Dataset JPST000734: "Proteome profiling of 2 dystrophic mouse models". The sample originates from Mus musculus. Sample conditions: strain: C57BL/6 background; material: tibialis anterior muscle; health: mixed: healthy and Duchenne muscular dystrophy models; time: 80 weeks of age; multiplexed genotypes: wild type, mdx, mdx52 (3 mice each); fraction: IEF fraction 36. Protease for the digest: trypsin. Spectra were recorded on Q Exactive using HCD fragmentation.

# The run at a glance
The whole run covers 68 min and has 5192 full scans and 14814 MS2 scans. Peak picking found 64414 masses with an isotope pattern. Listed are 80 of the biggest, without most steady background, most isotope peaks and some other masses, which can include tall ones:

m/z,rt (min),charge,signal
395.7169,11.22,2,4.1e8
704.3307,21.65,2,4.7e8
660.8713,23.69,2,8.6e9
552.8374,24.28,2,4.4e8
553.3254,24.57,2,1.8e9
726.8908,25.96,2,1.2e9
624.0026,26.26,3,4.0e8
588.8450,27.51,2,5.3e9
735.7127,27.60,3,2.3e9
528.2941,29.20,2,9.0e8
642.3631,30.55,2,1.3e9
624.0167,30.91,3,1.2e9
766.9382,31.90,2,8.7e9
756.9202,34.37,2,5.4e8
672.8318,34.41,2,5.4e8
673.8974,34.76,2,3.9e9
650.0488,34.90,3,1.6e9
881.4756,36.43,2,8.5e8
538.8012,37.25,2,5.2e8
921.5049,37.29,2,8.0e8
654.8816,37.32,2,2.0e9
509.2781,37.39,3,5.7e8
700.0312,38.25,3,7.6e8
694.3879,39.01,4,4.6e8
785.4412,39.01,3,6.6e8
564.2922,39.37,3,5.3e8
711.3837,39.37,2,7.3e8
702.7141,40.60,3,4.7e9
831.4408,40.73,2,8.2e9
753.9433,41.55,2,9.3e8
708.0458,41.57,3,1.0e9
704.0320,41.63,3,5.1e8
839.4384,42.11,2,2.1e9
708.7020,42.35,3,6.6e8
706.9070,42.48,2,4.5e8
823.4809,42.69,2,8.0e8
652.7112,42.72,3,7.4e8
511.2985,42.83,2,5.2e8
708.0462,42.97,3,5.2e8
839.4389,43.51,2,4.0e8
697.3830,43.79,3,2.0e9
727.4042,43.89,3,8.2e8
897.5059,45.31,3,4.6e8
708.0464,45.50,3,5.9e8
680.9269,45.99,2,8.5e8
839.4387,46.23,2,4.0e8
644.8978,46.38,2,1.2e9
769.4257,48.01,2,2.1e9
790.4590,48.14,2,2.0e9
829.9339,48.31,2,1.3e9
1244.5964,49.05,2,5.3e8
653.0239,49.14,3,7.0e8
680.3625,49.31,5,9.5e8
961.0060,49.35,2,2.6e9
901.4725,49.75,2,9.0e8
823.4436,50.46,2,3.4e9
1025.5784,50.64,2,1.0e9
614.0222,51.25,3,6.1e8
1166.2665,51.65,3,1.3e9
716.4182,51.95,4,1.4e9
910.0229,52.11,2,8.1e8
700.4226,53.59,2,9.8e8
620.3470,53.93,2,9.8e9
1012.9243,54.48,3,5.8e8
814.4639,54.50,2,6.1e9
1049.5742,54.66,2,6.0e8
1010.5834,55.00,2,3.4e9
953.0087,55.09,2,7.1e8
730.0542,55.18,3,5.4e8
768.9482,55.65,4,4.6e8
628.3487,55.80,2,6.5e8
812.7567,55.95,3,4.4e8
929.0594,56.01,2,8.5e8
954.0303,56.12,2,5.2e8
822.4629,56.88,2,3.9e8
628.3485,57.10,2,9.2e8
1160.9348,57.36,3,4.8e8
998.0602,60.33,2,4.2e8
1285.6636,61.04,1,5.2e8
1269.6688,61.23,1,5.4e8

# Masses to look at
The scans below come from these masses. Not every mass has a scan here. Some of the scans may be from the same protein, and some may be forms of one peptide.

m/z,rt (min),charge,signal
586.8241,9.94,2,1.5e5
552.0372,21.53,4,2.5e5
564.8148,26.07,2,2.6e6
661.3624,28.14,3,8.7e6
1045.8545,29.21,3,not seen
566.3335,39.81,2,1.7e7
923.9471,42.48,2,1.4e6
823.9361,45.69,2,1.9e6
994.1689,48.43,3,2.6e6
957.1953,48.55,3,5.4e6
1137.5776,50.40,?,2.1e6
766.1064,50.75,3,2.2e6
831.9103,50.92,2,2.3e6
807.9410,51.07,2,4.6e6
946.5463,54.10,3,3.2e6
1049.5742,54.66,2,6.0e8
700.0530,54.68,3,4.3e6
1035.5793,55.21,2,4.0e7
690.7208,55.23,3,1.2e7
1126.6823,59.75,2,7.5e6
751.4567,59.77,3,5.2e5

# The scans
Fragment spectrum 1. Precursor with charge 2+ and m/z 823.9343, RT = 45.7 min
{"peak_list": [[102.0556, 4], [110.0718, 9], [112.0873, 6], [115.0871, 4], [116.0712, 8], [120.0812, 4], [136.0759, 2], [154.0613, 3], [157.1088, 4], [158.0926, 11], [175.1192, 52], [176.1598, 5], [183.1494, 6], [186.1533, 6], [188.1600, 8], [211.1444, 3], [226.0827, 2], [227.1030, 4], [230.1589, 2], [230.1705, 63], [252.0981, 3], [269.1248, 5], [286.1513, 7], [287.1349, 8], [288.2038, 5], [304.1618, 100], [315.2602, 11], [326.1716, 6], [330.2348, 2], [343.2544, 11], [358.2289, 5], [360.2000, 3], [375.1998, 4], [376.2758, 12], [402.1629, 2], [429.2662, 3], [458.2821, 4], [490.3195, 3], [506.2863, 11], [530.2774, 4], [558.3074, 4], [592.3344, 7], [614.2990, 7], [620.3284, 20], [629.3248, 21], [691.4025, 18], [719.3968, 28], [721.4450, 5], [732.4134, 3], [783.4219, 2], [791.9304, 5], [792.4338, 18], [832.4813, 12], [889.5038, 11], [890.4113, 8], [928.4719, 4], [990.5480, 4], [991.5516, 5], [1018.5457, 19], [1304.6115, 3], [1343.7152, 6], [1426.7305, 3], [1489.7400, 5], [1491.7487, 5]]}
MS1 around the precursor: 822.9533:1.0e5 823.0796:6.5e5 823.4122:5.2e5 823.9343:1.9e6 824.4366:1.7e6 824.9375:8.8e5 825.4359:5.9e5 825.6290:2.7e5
Ranking:
#1 [+229.1629]-IM[+31.9898]NVIGEPIDER (confidence 0.90)
Source protein: ATP synthase F(1) complex catalytic subunit beta, mitochondrial (Atp5f1b, P56480)
Identified fragments:
imm(E)	102.0556
imm(R-NH3)	112.0873
y1-H2O+	157.1088
y1-NH3+	158.0926
y1+	175.1192
PI-CO internal	183.1494
PI internal	211.1444
EP internal	227.1030
cleaved tag	230.1705
y2-H2O+	286.1513
y2-NH3+	287.1349
y2+	304.1618
a1+	315.2602
PID internal	326.1716
b1+	343.2544
y3-NH3+	402.1629
b2+	506.2863
a3+	592.3344
b3+	620.3284
y5+	629.3248
a4+	691.4025
b4+	719.3968
b5+	832.4813
b6+	889.5038
y8+	928.4719
a7+	990.5480
a7+ M+1	991.5516
b7+	1018.5457
y11+	1304.6115
b10+	1343.7152

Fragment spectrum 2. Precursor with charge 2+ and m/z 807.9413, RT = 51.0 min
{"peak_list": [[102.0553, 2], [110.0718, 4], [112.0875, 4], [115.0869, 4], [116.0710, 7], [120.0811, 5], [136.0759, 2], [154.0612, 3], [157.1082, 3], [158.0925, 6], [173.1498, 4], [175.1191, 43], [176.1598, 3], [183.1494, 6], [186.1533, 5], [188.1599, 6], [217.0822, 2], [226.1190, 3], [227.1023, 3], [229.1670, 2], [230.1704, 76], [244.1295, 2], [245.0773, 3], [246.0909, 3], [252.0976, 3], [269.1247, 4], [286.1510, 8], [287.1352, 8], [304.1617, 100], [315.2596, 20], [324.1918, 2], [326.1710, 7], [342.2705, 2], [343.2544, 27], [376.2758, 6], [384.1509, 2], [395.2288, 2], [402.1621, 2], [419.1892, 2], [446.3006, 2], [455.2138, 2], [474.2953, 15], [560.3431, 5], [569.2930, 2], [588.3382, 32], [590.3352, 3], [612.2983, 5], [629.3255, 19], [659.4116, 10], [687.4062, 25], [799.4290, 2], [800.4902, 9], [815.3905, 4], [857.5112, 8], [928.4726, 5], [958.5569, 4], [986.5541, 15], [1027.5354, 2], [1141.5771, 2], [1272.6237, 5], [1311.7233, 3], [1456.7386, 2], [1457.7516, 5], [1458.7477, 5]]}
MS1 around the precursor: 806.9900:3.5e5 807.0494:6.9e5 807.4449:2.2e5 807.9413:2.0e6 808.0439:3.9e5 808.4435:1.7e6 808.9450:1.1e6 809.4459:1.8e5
Compared with scan 1, this peptide measures about 31.99 Da lighter. Recurring here: that scan's b1+, y1+, y2+, y5+ and y8+. Shifted by that mass: that scan's b2+ to 474.2953, b3+ to 588.3382, b4+ to 687.4062, b5+ to 800.4902, b6+ to 857.5112.
Ranking:
#1 [+229.1629]-IMNVIGEPIDER (confidence 0.99)
Source protein: ATP synthase F(1) complex catalytic subunit beta, mitochondrial (Atp5f1b, P56480)
Identified fragments:
imm(E)	102.0553
imm(R-NH3)	112.0875
y1-H2O+	157.1082
y1-NH3+	158.0925
y1+	175.1191
DE-CO internal	217.0822
EP internal	227.1023
cleaved tag	230.1704
DE internal	245.0773
MN internal	246.0909
y2-H2O+	286.1510
y2-NH3+	287.1352
y2+	304.1617
a1+	315.2596
PID internal	326.1710
b1+	343.2544
y3-NH3+	402.1621
y3+	419.1892
a2+	446.3006
EPID internal	455.2138
b2+	474.2953
a3+	560.3431
b3+	588.3382
y5-NH3+	612.2983
y5+	629.3255
a4+	659.4116
b4+	687.4062
p-NH3++	799.4290
b5+	800.4902
y7+	815.3905
b6+	857.5112
y8+	928.4726
a7+	958.5569
b7+	986.5541
y9+	1027.5354
y10+	1141.5771
y11+	1272.6237
b10+	1311.7233

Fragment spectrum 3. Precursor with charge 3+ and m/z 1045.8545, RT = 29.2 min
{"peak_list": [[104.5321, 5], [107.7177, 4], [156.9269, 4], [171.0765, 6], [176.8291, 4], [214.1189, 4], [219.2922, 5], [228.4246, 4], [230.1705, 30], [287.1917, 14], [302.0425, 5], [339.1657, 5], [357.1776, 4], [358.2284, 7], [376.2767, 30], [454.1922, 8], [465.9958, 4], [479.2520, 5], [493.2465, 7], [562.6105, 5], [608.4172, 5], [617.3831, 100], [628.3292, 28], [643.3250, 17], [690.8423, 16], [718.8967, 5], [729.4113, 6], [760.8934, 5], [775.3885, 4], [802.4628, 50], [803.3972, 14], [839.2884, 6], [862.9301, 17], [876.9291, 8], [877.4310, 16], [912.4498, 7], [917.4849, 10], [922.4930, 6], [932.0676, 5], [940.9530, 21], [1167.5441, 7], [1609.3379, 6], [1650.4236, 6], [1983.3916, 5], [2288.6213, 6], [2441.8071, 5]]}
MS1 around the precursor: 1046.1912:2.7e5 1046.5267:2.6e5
Ranking:
#1 [+229.1629]-GAP[+15.9949]GDRGEAGPP[+15.9949]GPAGFAGPP[+15.9949]GADGQP[+15.9949]GAK[+229.1629] (confidence 0.35)
Source protein: Collagen alpha-1(I) chain (Col1a1, P11087), if the peptide is right
Identified fragments:
P[+15.9949]G internal	171.0765
cleaved tag	230.1705
b1+	287.1917
AGPP[+15.9949] internal	339.1657
b2+	358.2284
y1+	376.2767
PP[+15.9949]GAD internal	454.1922
b8++	493.2465
y4+	617.3831
y11++	628.3292
b5+	643.3250
b13++	690.8423
y6+	802.4628
b16++	803.3972
b17++	876.9291
b17++ M+1	877.4310
b18++	912.4498
y7+	917.4849
b19++	940.9530
b24++	1167.5441

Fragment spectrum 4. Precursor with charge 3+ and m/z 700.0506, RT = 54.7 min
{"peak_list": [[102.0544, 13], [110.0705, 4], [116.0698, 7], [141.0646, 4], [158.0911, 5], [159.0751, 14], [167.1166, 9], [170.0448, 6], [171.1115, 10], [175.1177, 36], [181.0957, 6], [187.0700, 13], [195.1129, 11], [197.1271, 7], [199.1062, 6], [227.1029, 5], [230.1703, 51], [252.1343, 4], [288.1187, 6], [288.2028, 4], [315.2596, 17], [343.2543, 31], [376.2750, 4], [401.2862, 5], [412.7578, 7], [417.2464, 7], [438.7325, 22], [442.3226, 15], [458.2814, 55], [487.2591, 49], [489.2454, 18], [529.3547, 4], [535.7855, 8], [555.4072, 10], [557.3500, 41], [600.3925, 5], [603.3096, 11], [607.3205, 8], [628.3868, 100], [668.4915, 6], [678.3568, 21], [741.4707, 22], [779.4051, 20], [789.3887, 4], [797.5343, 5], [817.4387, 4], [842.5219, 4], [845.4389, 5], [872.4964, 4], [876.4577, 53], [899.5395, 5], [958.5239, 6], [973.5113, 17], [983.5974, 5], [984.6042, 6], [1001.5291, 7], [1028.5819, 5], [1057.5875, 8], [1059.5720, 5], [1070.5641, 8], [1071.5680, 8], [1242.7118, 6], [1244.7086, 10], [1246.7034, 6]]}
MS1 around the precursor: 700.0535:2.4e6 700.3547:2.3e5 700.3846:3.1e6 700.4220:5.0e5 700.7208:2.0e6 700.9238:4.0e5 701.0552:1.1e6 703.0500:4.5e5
Ranking:
#1 [+229.1629]-LDVAITGEPPPTATW[+31.9898]LR (confidence 0.90)
Source protein: Myosin-binding protein C, fast-type (Mybpc2, Q5XKE0)
Identified fragments:
imm(E)	102.0544
TG-H2O internal	141.0646
y1-NH3+	158.0911
TG internal	159.0751
PP-CO internal	167.1166
VA internal	171.1115
y1+	175.1177
PT-H2O internal	181.0957
GE internal	187.0700
PP internal	195.1129
PT internal	199.1062
EP internal	227.1029
cleaved tag	230.1703
TGE internal	288.1187
y2+	288.2028
a1+	315.2596
b1+	343.2543
y7++	438.7325
b2+	458.2814
y8++	487.2591
y3-NH3+	489.2454
a3+	529.3547
y9++	535.7855
b3+	557.3500
a4+	600.3925
y4+	607.3205
b4+	628.3868
y5+	678.3568
b5+	741.4707
y6+	779.4051
b6+	842.5219
y7+	876.4577
b7+	899.5395
y8+	973.5113
b8+	1028.5819
y9+	1070.5641
y9+ M+1	1071.5680

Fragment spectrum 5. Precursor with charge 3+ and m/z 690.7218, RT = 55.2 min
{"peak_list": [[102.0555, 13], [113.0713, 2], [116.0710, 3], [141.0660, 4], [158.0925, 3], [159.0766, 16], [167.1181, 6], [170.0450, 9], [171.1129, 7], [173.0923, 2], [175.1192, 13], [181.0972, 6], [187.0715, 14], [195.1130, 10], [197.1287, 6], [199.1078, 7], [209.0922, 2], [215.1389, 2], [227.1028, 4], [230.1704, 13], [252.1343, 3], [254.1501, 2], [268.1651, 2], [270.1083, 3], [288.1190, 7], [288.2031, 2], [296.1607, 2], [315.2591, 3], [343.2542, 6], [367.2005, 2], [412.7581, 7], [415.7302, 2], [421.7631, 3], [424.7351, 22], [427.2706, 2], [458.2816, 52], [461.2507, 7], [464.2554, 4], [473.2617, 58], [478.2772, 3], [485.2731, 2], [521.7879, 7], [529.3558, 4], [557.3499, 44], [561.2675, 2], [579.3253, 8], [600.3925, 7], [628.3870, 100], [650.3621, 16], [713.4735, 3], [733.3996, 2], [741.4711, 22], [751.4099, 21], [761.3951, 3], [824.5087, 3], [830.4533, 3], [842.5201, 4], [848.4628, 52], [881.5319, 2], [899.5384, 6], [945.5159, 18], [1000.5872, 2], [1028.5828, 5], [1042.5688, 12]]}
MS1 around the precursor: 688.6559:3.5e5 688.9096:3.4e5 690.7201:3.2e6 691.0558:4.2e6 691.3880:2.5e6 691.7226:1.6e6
Relative to scan 4, this peptide measures about 27.99 Da lighter. Recurring here: scan 4's b3+, b4+, b5+, b6+, b7+, b8+, y1+ and y2+. Moved by the same mass, divided by the ion's charge: scan 4's y4+ to 579.3253, y5+ to 650.3621, y6+ to 751.4099, y7+ to 848.4628, y7++ to 424.7351.
Ranking:
#1 [+229.1629]-LDVAITGEPPPTATW[+3.9949]LR (confidence 0.90)
Source protein: Myosin-binding protein C, fast-type (Mybpc2, Q5XKE0)
Identified fragments:
imm(E)	102.0555
TG-H2O internal	141.0660
y1-NH3+	158.0925
TG internal	159.0766
PP-CO internal	167.1181
VA internal	171.1129
TA internal	173.0923
y1+	175.1192
PT-H2O internal	181.0972
GE internal	187.0715
PP internal	195.1130
IT-H2O internal	197.1287
PT internal	199.1078
EP-H2O internal	209.0922
IT internal	215.1389
EP internal	227.1028
cleaved tag	230.1704
TGE-H2O internal	270.1083
TGE internal	288.1190
y2+	288.2031
PPT internal	296.1607
a1+	315.2591
b1+	343.2542
y6-H2O++	367.2005
y7-H2O++	415.7302
y7++	424.7351
b2+	458.2816
y3-NH3+	461.2507
y8-H2O++	464.2554
y8++	473.2617
y3+	478.2772
y9++	521.7879
a3+	529.3558
b3+	557.3499
PTATW[+3.9949] internal	561.2675
y4+	579.3253
a4+	600.3925
b4+	628.3870
y5+	650.3621
a5+	713.4735
y6-H2O+	733.3996
b5+	741.4711
y6+	751.4099
b6-H2O+	824.5087
y7-H2O+	830.4533
b6+	842.5201
y7+	848.4628
b7-H2O+	881.5319
b7+	899.5384
y8+	945.5159
a8+	1000.5872
b8+	1028.5828
y9+	1042.5688

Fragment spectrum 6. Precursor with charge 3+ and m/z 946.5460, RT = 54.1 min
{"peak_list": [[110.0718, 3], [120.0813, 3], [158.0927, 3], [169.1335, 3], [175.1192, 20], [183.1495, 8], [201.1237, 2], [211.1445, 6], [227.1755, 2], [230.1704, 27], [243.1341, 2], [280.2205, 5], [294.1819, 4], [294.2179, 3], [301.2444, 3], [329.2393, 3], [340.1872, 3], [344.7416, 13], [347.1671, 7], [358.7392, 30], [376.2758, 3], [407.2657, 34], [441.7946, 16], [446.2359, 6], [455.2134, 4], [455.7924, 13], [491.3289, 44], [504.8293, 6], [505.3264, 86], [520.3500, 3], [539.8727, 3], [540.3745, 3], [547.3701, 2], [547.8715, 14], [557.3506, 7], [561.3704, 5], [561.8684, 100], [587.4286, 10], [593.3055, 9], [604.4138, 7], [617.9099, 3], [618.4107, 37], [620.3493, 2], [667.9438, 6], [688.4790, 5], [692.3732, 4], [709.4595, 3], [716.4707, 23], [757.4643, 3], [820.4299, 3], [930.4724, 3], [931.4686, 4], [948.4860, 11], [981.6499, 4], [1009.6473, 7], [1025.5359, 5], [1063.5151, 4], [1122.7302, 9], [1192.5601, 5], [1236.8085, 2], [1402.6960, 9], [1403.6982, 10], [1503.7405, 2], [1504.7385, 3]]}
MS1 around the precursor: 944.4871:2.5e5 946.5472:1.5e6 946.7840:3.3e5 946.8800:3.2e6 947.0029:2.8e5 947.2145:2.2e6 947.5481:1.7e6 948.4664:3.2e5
Ranking:
#1 [+229.1629]-K[+229.1629]EPPVLIVTPLEDQQVFVGDR (confidence 0.99)
Source protein: Myosin-binding protein C, fast-type (Mybpc2, Q5XKE0)
Identified fragments:
imm(F)	120.0813
y1-NH3+	158.0927
y1+	175.1192
PL-CO internal	183.1495
VT internal	201.1237
PL internal	211.1445
LI internal	227.1755
cleaved tag	230.1704
LE internal	243.1341
PPV internal	294.1819
b1++	294.2179
PLE internal	340.1872
y3+	347.1671
b2++	358.7392
b3++	407.2657
y4+	446.2359
PLED internal	455.2134
b4++	455.7924
b5++	505.3264
PPVLI internal	520.3500
b6++	561.8684
b1+	587.4286
y5+	593.3055
b7++	618.4107
b8++	667.9438
a2+	688.4790
y6+	692.3732
b9-H2O++	709.4595
b2+	716.4707
y7+	820.4299
y8-H2O+	930.4724
y8-NH3+	931.4686
y8+	948.4860
a5+	981.6499
b5+	1009.6473
y9+	1063.5151
b6+	1122.7302
y10+	1192.5601
y12+	1402.6960
y12+ M+1	1403.6982
y13+	1503.7405
y13+ M+1	1504.7385

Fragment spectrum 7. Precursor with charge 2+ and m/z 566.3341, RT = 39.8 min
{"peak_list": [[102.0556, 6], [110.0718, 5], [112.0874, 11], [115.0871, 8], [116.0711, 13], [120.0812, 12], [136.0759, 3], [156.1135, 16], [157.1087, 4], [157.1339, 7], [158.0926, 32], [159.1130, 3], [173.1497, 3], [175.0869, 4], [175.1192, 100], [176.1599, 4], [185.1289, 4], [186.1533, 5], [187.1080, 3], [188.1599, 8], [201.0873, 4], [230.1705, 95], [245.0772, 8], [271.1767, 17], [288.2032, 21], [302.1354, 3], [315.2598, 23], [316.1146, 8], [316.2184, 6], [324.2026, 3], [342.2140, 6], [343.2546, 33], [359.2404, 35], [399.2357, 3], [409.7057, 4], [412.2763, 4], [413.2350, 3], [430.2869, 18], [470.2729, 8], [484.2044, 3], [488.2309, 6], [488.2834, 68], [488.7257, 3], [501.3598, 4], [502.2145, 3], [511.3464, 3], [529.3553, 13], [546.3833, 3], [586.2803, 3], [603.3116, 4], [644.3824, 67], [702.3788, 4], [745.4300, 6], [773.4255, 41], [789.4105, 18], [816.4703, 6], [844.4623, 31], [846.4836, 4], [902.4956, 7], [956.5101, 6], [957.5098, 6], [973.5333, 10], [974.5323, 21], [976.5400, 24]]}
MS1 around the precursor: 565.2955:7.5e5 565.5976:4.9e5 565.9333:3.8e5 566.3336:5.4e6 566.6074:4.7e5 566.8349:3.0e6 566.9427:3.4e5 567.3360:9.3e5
Ranking:
#1 [+229.1629]-ISVDEALR (confidence 0.99)
Source protein: Mitogen-activated protein kinase 9 (Mapk9, Q9WTU6)
Identified fragments:
imm(E)	102.0556
imm(R-NH3)	112.0874
y1-H2O+	157.1087
AL-CO internal	157.1339
y1-NH3+	158.0926
SV-CO internal	159.1130
y1+	175.1192
AL internal	185.1289
SV internal	187.1080
EA internal	201.0873
cleaved tag	230.1705
DE internal	245.0772
y2-NH3+	271.1767
y2+	288.2032
SVD internal	302.1354
a1+	315.2598
DEA internal	316.1146
y3-NH3+	342.2140
b1+	343.2546
y3+	359.2404
b2-H2O+	412.2763
b2+	430.2869
y4-H2O+	470.2729
y4+	488.2834
a3+	501.3598
b3-H2O+	511.3464
b3+	529.3553
y5-NH3+	586.2803
y5+	603.3116
b4+	644.3824
y6+	702.3788
a5+	745.4300
b5+	773.4255
y7+	789.4105
a6+	816.4703
b6+	844.4623

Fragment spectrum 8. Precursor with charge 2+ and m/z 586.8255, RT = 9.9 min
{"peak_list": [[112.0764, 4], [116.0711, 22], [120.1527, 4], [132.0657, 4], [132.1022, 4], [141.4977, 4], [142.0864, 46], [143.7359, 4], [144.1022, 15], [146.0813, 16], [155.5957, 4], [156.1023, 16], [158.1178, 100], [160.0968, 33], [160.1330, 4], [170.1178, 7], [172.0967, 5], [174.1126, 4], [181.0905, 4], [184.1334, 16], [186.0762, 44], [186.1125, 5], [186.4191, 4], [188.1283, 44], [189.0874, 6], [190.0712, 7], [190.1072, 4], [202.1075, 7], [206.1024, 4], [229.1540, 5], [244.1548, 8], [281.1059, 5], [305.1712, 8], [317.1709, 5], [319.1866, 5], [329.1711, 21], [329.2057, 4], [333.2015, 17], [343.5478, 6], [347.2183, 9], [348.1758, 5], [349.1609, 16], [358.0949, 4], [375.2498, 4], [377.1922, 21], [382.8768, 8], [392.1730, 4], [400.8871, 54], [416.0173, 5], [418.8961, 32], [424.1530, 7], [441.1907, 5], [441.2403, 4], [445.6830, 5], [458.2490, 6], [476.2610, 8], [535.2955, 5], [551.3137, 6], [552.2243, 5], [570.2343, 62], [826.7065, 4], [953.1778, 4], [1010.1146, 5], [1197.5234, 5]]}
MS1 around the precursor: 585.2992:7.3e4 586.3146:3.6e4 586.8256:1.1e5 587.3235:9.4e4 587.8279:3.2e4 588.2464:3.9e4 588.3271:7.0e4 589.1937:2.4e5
Ranking: none found

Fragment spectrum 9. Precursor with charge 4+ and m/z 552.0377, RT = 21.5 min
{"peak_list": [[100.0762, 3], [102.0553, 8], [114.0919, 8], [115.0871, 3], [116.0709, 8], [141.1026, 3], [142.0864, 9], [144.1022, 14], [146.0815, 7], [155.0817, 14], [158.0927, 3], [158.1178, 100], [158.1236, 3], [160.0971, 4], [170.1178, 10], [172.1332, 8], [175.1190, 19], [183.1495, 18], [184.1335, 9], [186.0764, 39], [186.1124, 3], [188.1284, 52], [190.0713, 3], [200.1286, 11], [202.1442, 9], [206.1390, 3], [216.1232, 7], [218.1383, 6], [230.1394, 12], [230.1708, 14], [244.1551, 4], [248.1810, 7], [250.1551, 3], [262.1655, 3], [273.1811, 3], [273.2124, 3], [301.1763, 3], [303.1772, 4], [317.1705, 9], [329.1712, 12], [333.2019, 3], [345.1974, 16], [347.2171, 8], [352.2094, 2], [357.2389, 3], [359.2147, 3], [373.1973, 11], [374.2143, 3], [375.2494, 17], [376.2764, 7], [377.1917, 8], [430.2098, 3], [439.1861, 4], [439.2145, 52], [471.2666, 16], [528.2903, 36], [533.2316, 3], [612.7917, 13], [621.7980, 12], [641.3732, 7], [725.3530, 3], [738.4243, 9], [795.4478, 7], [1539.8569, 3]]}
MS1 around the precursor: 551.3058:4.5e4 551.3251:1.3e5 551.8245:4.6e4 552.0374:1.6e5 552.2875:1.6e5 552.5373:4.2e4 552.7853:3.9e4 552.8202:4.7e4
Ranking:
#1 [+229.1629]-N[+0.9840]GDRGETGPAGPAGPIGPAGAR (confidence 0.99)
Source protein: Collagen alpha-1(I) chain (Col1a1, P11087)
Identified fragments:
imm(E)	102.0553
y1-NH3+	158.0927
y1+	175.1190
cleaved tag	230.1708
y3+	303.1772
b1+	345.1974
y4+	374.2143
b6++	430.2098
y5+	471.2666
y6+	528.2903
b11-H2O++	612.7917
b11++	621.7980
y7+	641.3732
b14-H2O++	725.3530
y8+	738.4243
y9+	795.4478

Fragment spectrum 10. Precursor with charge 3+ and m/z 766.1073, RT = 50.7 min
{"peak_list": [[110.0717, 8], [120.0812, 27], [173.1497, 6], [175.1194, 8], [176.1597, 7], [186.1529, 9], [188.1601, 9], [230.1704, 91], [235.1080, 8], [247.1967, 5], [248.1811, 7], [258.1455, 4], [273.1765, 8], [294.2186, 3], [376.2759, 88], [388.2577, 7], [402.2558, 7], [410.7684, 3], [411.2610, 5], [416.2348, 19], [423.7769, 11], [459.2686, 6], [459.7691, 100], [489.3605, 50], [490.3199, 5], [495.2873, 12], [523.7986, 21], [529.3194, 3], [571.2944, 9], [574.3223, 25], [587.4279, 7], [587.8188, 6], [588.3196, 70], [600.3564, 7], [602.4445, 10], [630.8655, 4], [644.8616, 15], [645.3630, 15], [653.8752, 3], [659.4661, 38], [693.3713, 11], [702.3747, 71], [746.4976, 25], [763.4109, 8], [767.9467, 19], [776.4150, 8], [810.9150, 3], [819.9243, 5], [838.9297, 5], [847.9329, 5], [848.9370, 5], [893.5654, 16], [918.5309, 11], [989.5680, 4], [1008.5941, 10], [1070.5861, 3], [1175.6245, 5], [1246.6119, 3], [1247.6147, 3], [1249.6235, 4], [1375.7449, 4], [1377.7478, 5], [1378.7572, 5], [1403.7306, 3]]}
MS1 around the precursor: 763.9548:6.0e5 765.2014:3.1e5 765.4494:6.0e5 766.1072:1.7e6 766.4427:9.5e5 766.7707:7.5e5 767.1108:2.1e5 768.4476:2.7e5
Ranking:
#1 [+229.1629]-K[+229.1629]SEDAGELDFSGLLK[+229.1629] (confidence 0.99)
Source protein: Myosin-binding protein C, fast-type (Mybpc2, Q5XKE0)
Identified fragments:
imm(F)	120.0812
cleaved tag	230.1704
FS internal	235.1080
SGL internal	258.1455
b1++	294.2186
y1+	376.2759
b3++	402.2558
b4++	459.7691
y2+	489.3605
b5++	495.2873
b6++	523.7986
b1+	587.4279
b7++	588.3196
y3+	602.4445
b8++	644.8616
y10-H2O++	645.3630
y4+	659.4661
b9-H2O++	693.3713
b9++	702.3747
y5+	746.4976
b11-NH3++	810.9150
b12-H2O++	838.9297
b12++	847.9329
y6+	893.5654
b4+	918.5309
b5+	989.5680
y7+	1008.5941
b7+	1175.6245
a9+	1375.7449
b9+	1403.7306

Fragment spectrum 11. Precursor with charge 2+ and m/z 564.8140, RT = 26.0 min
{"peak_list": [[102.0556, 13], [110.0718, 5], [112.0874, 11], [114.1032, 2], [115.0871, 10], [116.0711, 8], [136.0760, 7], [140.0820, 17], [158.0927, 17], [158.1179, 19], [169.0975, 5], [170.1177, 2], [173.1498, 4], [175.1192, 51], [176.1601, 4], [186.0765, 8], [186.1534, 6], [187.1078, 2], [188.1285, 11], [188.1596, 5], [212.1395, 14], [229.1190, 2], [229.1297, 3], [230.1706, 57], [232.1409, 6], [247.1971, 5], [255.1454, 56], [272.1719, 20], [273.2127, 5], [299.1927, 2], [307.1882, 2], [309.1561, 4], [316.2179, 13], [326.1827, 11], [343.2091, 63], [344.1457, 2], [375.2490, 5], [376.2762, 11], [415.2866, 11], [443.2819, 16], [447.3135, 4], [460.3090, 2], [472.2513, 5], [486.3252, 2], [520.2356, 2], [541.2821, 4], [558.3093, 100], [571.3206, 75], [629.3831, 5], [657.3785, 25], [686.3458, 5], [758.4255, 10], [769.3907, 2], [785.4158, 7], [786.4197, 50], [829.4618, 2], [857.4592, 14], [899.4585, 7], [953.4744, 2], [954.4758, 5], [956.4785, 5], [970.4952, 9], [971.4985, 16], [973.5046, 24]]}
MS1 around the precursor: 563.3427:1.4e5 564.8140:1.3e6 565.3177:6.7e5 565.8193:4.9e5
Ranking:
#1 [+229.1629]-NVDVEAPR (confidence 0.99)
Source protein: Myosin-binding protein C, fast-type (Mybpc2, Q5XKE0)
Identified fragments:
imm(E)	102.0556
imm(R-NH3)	112.0874
y1-NH3+	158.0927
AP internal	169.0975
y1+	175.1192
VE internal	229.1190
cleaved tag	230.1706
y2-NH3+	255.1454
y2+	272.1719
a1+	316.2179
y3-NH3+	326.1827
y3+	343.2091
DVE internal	344.1457
a2+	415.2866
b2+	443.2819
y4+	472.2513
b3-NH3+	541.2821
b3+	558.3093
y5+	571.3206
a4+	629.3831
b4+	657.3785
y6+	686.3458
a5+	758.4255
b5-NH3+	769.3907
y7+	785.4158
b5+	786.4197
a6+	829.4618
b6+	857.4592

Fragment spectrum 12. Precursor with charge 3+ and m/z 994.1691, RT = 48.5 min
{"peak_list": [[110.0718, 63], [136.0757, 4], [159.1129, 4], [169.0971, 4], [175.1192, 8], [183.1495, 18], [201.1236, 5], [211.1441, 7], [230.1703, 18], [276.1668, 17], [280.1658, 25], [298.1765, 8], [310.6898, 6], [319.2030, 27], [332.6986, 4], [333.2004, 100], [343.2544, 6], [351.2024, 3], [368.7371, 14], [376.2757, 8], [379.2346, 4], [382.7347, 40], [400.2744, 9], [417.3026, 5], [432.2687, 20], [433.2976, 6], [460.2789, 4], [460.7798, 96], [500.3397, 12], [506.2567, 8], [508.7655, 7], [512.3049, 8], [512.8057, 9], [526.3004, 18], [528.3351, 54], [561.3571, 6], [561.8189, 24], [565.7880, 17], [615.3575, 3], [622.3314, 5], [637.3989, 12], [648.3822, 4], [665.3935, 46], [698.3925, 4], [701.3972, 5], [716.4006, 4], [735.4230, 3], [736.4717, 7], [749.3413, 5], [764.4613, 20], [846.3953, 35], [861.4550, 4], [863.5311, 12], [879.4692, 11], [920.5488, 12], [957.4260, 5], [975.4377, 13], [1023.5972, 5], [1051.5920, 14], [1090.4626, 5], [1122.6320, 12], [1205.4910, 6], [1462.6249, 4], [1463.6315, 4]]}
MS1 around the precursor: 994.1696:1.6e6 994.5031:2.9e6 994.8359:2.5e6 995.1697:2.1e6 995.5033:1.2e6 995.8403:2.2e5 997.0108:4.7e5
Ranking:
#1 [+229.1629]-LGQHVVGMAPLSVGSLDDEPGGETETR (confidence 0.99)
Source protein: Elongation factor Ts, mitochondrial (Tsfm, Q9CZR8)
Identified fragments:
imm(H)	110.0718
AP internal	169.0971
y1+	175.1192
PL-CO internal	183.1495
LS internal	201.1236
PL internal	211.1441
cleaved tag	230.1703
y2+	276.1668
PLS-H2O internal	280.1658
PLS internal	298.1765
b4++	333.2004
b1+	343.2544
b5++	382.7347
b2+	400.2744
b6++	432.2687
b7++	460.7798
a3+	500.3397
y4+	506.2567
b8++	526.3004
b3+	528.3351
b9++	561.8189
a4+	637.3989
b4+	665.3935
b12-H2O++	701.3972
a5+	736.4717
y7+	749.3413
b5+	764.4613
y8+	846.3953
b6+	863.5311
b7+	920.5488
y9-H2O+	957.4260
y9+	975.4377
a8+	1023.5972
b8+	1051.5920
y10+	1090.4626
b9+	1122.6320
y11+	1205.4910
y14+	1462.6249
y14+ M+1	1463.6315

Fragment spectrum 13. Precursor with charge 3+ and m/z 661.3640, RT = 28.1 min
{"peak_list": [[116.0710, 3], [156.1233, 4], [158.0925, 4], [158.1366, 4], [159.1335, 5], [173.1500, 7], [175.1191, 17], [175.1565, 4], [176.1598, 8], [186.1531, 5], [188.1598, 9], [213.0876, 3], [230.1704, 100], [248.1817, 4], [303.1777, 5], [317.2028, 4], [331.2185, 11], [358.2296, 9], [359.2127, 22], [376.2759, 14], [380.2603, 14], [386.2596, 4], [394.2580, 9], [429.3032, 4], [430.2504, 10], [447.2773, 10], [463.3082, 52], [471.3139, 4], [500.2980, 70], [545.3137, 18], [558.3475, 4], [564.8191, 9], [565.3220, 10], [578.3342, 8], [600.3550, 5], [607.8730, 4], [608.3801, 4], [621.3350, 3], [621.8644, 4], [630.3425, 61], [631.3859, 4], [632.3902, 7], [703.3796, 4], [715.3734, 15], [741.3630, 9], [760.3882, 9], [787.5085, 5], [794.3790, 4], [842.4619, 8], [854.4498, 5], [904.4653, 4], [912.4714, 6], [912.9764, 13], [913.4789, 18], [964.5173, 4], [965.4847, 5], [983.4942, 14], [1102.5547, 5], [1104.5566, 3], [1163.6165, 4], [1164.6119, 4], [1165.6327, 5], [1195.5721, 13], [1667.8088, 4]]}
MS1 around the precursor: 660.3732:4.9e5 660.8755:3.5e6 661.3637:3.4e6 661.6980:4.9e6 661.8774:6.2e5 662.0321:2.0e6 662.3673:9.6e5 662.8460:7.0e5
Ranking:
#1 [+229.1629]-EAK[+229.1629]PDELM[+31.9898]DSK[+229.1629] (confidence 0.90)
Source protein: Vesicle-associated membrane protein-associated protein A (Vapa, Q9WV55)
Identified fragments:
cleaved tag	230.1704
a1+	331.2185
b1+	359.2127
y1+	376.2759
b3++	394.2580
b2+	430.2504
y2+	463.3082
b5++	500.2980
b6++	564.8191
b6++ M+1	565.3220
y3+	578.3342
y4+	741.3630
b9++	760.3882
b3+	787.5085
y5+	854.4498
y6-H2O+	965.4847
y6+	983.4942
y8+	1195.5721

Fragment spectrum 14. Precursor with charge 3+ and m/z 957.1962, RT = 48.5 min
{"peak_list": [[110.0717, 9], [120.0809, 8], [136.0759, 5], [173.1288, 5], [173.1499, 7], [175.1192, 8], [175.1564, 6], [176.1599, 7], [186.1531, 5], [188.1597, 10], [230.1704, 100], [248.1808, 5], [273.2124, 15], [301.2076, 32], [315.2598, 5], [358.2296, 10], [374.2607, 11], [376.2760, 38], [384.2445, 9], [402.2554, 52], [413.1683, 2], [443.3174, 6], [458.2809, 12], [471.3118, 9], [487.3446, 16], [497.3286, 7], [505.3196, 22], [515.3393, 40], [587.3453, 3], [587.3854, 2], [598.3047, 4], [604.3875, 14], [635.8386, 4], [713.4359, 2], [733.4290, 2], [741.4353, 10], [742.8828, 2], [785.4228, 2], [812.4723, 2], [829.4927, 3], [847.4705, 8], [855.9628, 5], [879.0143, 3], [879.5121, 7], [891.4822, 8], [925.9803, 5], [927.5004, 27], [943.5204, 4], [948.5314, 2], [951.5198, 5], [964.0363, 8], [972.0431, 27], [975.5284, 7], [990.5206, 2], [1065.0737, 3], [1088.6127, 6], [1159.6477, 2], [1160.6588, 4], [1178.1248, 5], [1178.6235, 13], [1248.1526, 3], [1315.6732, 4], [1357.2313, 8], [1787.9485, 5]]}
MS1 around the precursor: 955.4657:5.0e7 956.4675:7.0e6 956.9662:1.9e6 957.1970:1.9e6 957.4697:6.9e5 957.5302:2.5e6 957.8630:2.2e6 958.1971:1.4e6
Ranking:
#1 [+229.1629]-ATLPEADGERQSILAIQNEVEK[+229.1629] (confidence 0.99)
Source protein: Alpha-actinin-2 (Actn2, Q9JI91)
Identified fragments:
cleaved tag	230.1704
a1+	273.2124
b1+	301.2076
a2+	374.2607
y1+	376.2760
b2-H2O+	384.2445
b2+	402.2554
PEAD internal	413.1683
a3+	487.3446
b3-H2O+	497.3286
y2+	505.3196
b3+	515.3393
y3+	604.3875
a5+	713.4359
y4+	733.4290
b5+	741.4353
b12++	742.8828
b6+	812.4723
y5+	847.4705
b14++	855.9628
y13++	879.0143
b15++	891.4822
b7+	927.5004
p-NH3+++	951.5198
y15++	972.0431
y6+	975.5284
y17++	1065.0737
y7+	1088.6127
y8+	1159.6477
y19++	1178.1248
y19++ M+1	1178.6235

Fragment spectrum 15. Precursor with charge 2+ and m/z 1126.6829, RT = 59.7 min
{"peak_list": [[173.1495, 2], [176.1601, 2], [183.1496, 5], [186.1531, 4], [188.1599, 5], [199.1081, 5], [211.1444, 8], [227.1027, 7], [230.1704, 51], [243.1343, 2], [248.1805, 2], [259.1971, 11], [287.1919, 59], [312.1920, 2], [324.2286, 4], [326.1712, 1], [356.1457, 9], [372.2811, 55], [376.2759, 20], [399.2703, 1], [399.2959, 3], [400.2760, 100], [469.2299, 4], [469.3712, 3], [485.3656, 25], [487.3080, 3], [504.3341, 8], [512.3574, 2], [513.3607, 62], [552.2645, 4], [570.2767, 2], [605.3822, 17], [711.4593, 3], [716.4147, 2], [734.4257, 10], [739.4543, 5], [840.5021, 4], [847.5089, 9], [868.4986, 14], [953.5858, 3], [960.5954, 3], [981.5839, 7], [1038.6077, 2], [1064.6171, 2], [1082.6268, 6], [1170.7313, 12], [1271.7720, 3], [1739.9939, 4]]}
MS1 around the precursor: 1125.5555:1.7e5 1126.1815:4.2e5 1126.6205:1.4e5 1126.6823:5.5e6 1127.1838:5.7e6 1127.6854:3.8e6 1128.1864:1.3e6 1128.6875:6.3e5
Ranking:
#1 [+229.1629]-GLLPEELTPLILETQK[+229.1629] (confidence 0.99)
Source protein: Electron transfer flavoprotein subunit alpha, mitochondrial (Etfa, Q99LC5)
Identified fragments:
LP-CO internal	183.1496
TP internal	199.1081
LP internal	211.1444
PE internal	227.1027
cleaved tag	230.1704
EL internal	243.1343
a1+	259.1971
b1+	287.1919
LTP internal	312.1920
LLP internal	324.2286
PEE internal	356.1457
a2+	372.2811
y1+	376.2759
b2+	400.2760
LPEE internal	469.2299
a3+	485.3656
y2-NH3+	487.3080
y2+	504.3341
b3+	513.3607
PEELT internal	570.2767
y3+	605.3822
a5+	711.4593
y4-H2O+	716.4147
y4+	734.4257
b5+	739.4543
a6+	840.5021
y5+	847.5089
b6+	868.4986
a7+	953.5858
y6+	960.5954
b7+	981.5839
b8-H2O+	1064.6171
b8+	1082.6268
y8+	1170.7313
y9+	1271.7720
y13+	1739.9939

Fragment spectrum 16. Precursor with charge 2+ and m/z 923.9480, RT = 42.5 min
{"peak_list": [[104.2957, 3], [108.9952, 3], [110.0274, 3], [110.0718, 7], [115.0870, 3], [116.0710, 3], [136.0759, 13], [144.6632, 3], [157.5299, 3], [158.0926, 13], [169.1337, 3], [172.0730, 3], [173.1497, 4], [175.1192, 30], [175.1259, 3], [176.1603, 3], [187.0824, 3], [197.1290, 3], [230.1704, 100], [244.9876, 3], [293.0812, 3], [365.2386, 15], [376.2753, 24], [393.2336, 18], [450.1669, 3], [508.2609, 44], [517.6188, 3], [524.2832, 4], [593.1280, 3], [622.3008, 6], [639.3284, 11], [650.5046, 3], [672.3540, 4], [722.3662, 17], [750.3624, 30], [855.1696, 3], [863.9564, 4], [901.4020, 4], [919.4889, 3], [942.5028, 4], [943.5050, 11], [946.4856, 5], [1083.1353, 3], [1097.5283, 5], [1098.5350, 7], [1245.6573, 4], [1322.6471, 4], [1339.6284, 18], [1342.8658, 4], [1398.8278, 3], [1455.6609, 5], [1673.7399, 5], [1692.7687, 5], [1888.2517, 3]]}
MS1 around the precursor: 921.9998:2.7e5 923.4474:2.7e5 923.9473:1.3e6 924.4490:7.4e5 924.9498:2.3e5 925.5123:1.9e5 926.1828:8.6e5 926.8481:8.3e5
Ranking:
#1 [+229.1629]-YDGGQPVTGYLM[+31.9898]ER (confidence 0.40)
Source protein: Myosin-binding protein C, fast-type (Mybpc2, Q5XKE0), if the peptide is right
Identified fragments:
imm(Y)	136.0759
y1-NH3+	158.0926
PV-CO internal	169.1337
y1+	175.1192
PV internal	197.1290
cleaved tag	230.1704
M[+31.9898]E internal	293.0812
a1+	365.2386
b1+	393.2336
y3-NH3+	450.1669
b2+	508.2609
b4+	622.3008
a5+	722.3662
b5+	750.3624
y7+	901.4020
b7+	946.4856
y9+	1097.5283
y9+ M+1	1098.5350
y12+	1339.6284

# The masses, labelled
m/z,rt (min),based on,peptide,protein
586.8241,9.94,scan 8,unlabelled,-
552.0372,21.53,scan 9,[+229.1629]-N[+0.9840]GDRGETGPAGPAGPIGPAGAR,Col1a1
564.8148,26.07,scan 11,[+229.1629]-NVDVEAPR,Mybpc2
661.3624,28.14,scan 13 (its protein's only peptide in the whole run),[+229.1629]-EAK[+229.1629]PDELM[+31.9898]DSK[+229.1629],Vapa (rests on one peptide)
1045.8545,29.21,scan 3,[+229.1629]-GAP[+15.9949]GDRGEAGPP[+15.9949]GPAGFAGPP[+15.9949]GADGQP[+15.9949]GAK[+229.1629] (only a guess),"Col1a1, if the peptide is right"
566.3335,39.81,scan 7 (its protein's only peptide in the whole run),[+229.1629]-ISVDEALR,Mapk9 (rests on one peptide)
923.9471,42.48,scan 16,[+229.1629]-YDGGQPVTGYLM[+31.9898]ER (only a guess),"Mybpc2, if the peptide is right"
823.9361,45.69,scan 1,[+229.1629]-IM[+31.9898]NVIGEPIDER,Atp5f1b
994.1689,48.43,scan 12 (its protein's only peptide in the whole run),[+229.1629]-LGQHVVGMAPLSVGSLDDEPGGETETR,Tsfm (rests on one peptide)
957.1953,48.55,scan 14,[+229.1629]-ATLPEADGERQSILAIQNEVEK[+229.1629],Actn2
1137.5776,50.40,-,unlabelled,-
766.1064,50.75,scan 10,[+229.1629]-K[+229.1629]SEDAGELDFSGLLK[+229.1629],Mybpc2
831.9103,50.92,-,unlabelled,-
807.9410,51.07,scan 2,[+229.1629]-IMNVIGEPIDER,Atp5f1b
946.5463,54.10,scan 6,[+229.1629]-K[+229.1629]EPPVLIVTPLEDQQVFVGDR,Mybpc2
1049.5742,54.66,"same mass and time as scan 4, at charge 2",[+229.1629]-LDVAITGEPPPTATW[+31.9898]LR,Mybpc2
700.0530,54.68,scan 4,[+229.1629]-LDVAITGEPPPTATW[+31.9898]LR,Mybpc2
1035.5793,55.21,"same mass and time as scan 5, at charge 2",[+229.1629]-LDVAITGEPPPTATW[+3.9949]LR,Mybpc2
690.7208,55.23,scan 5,[+229.1629]-LDVAITGEPPPTATW[+3.9949]LR,Mybpc2
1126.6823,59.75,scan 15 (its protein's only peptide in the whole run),[+229.1629]-GLLPEELTPLILETQK[+229.1629],Etfa (rests on one peptide)
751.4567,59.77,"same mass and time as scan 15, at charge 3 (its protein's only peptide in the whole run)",[+229.1629]-GLLPEELTPLILETQK[+229.1629],Etfa (rests on one peptide)

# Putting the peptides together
- Scans 4, 5, 6, 10 and 11: 4 peptides of Myosin-binding protein C, fast-type (Mybpc2, Q5XKE0). These scans cover residues 146-153, 171-185, 337-357 and 559-575 of its 1136 residues. Scan 16 may belong here too.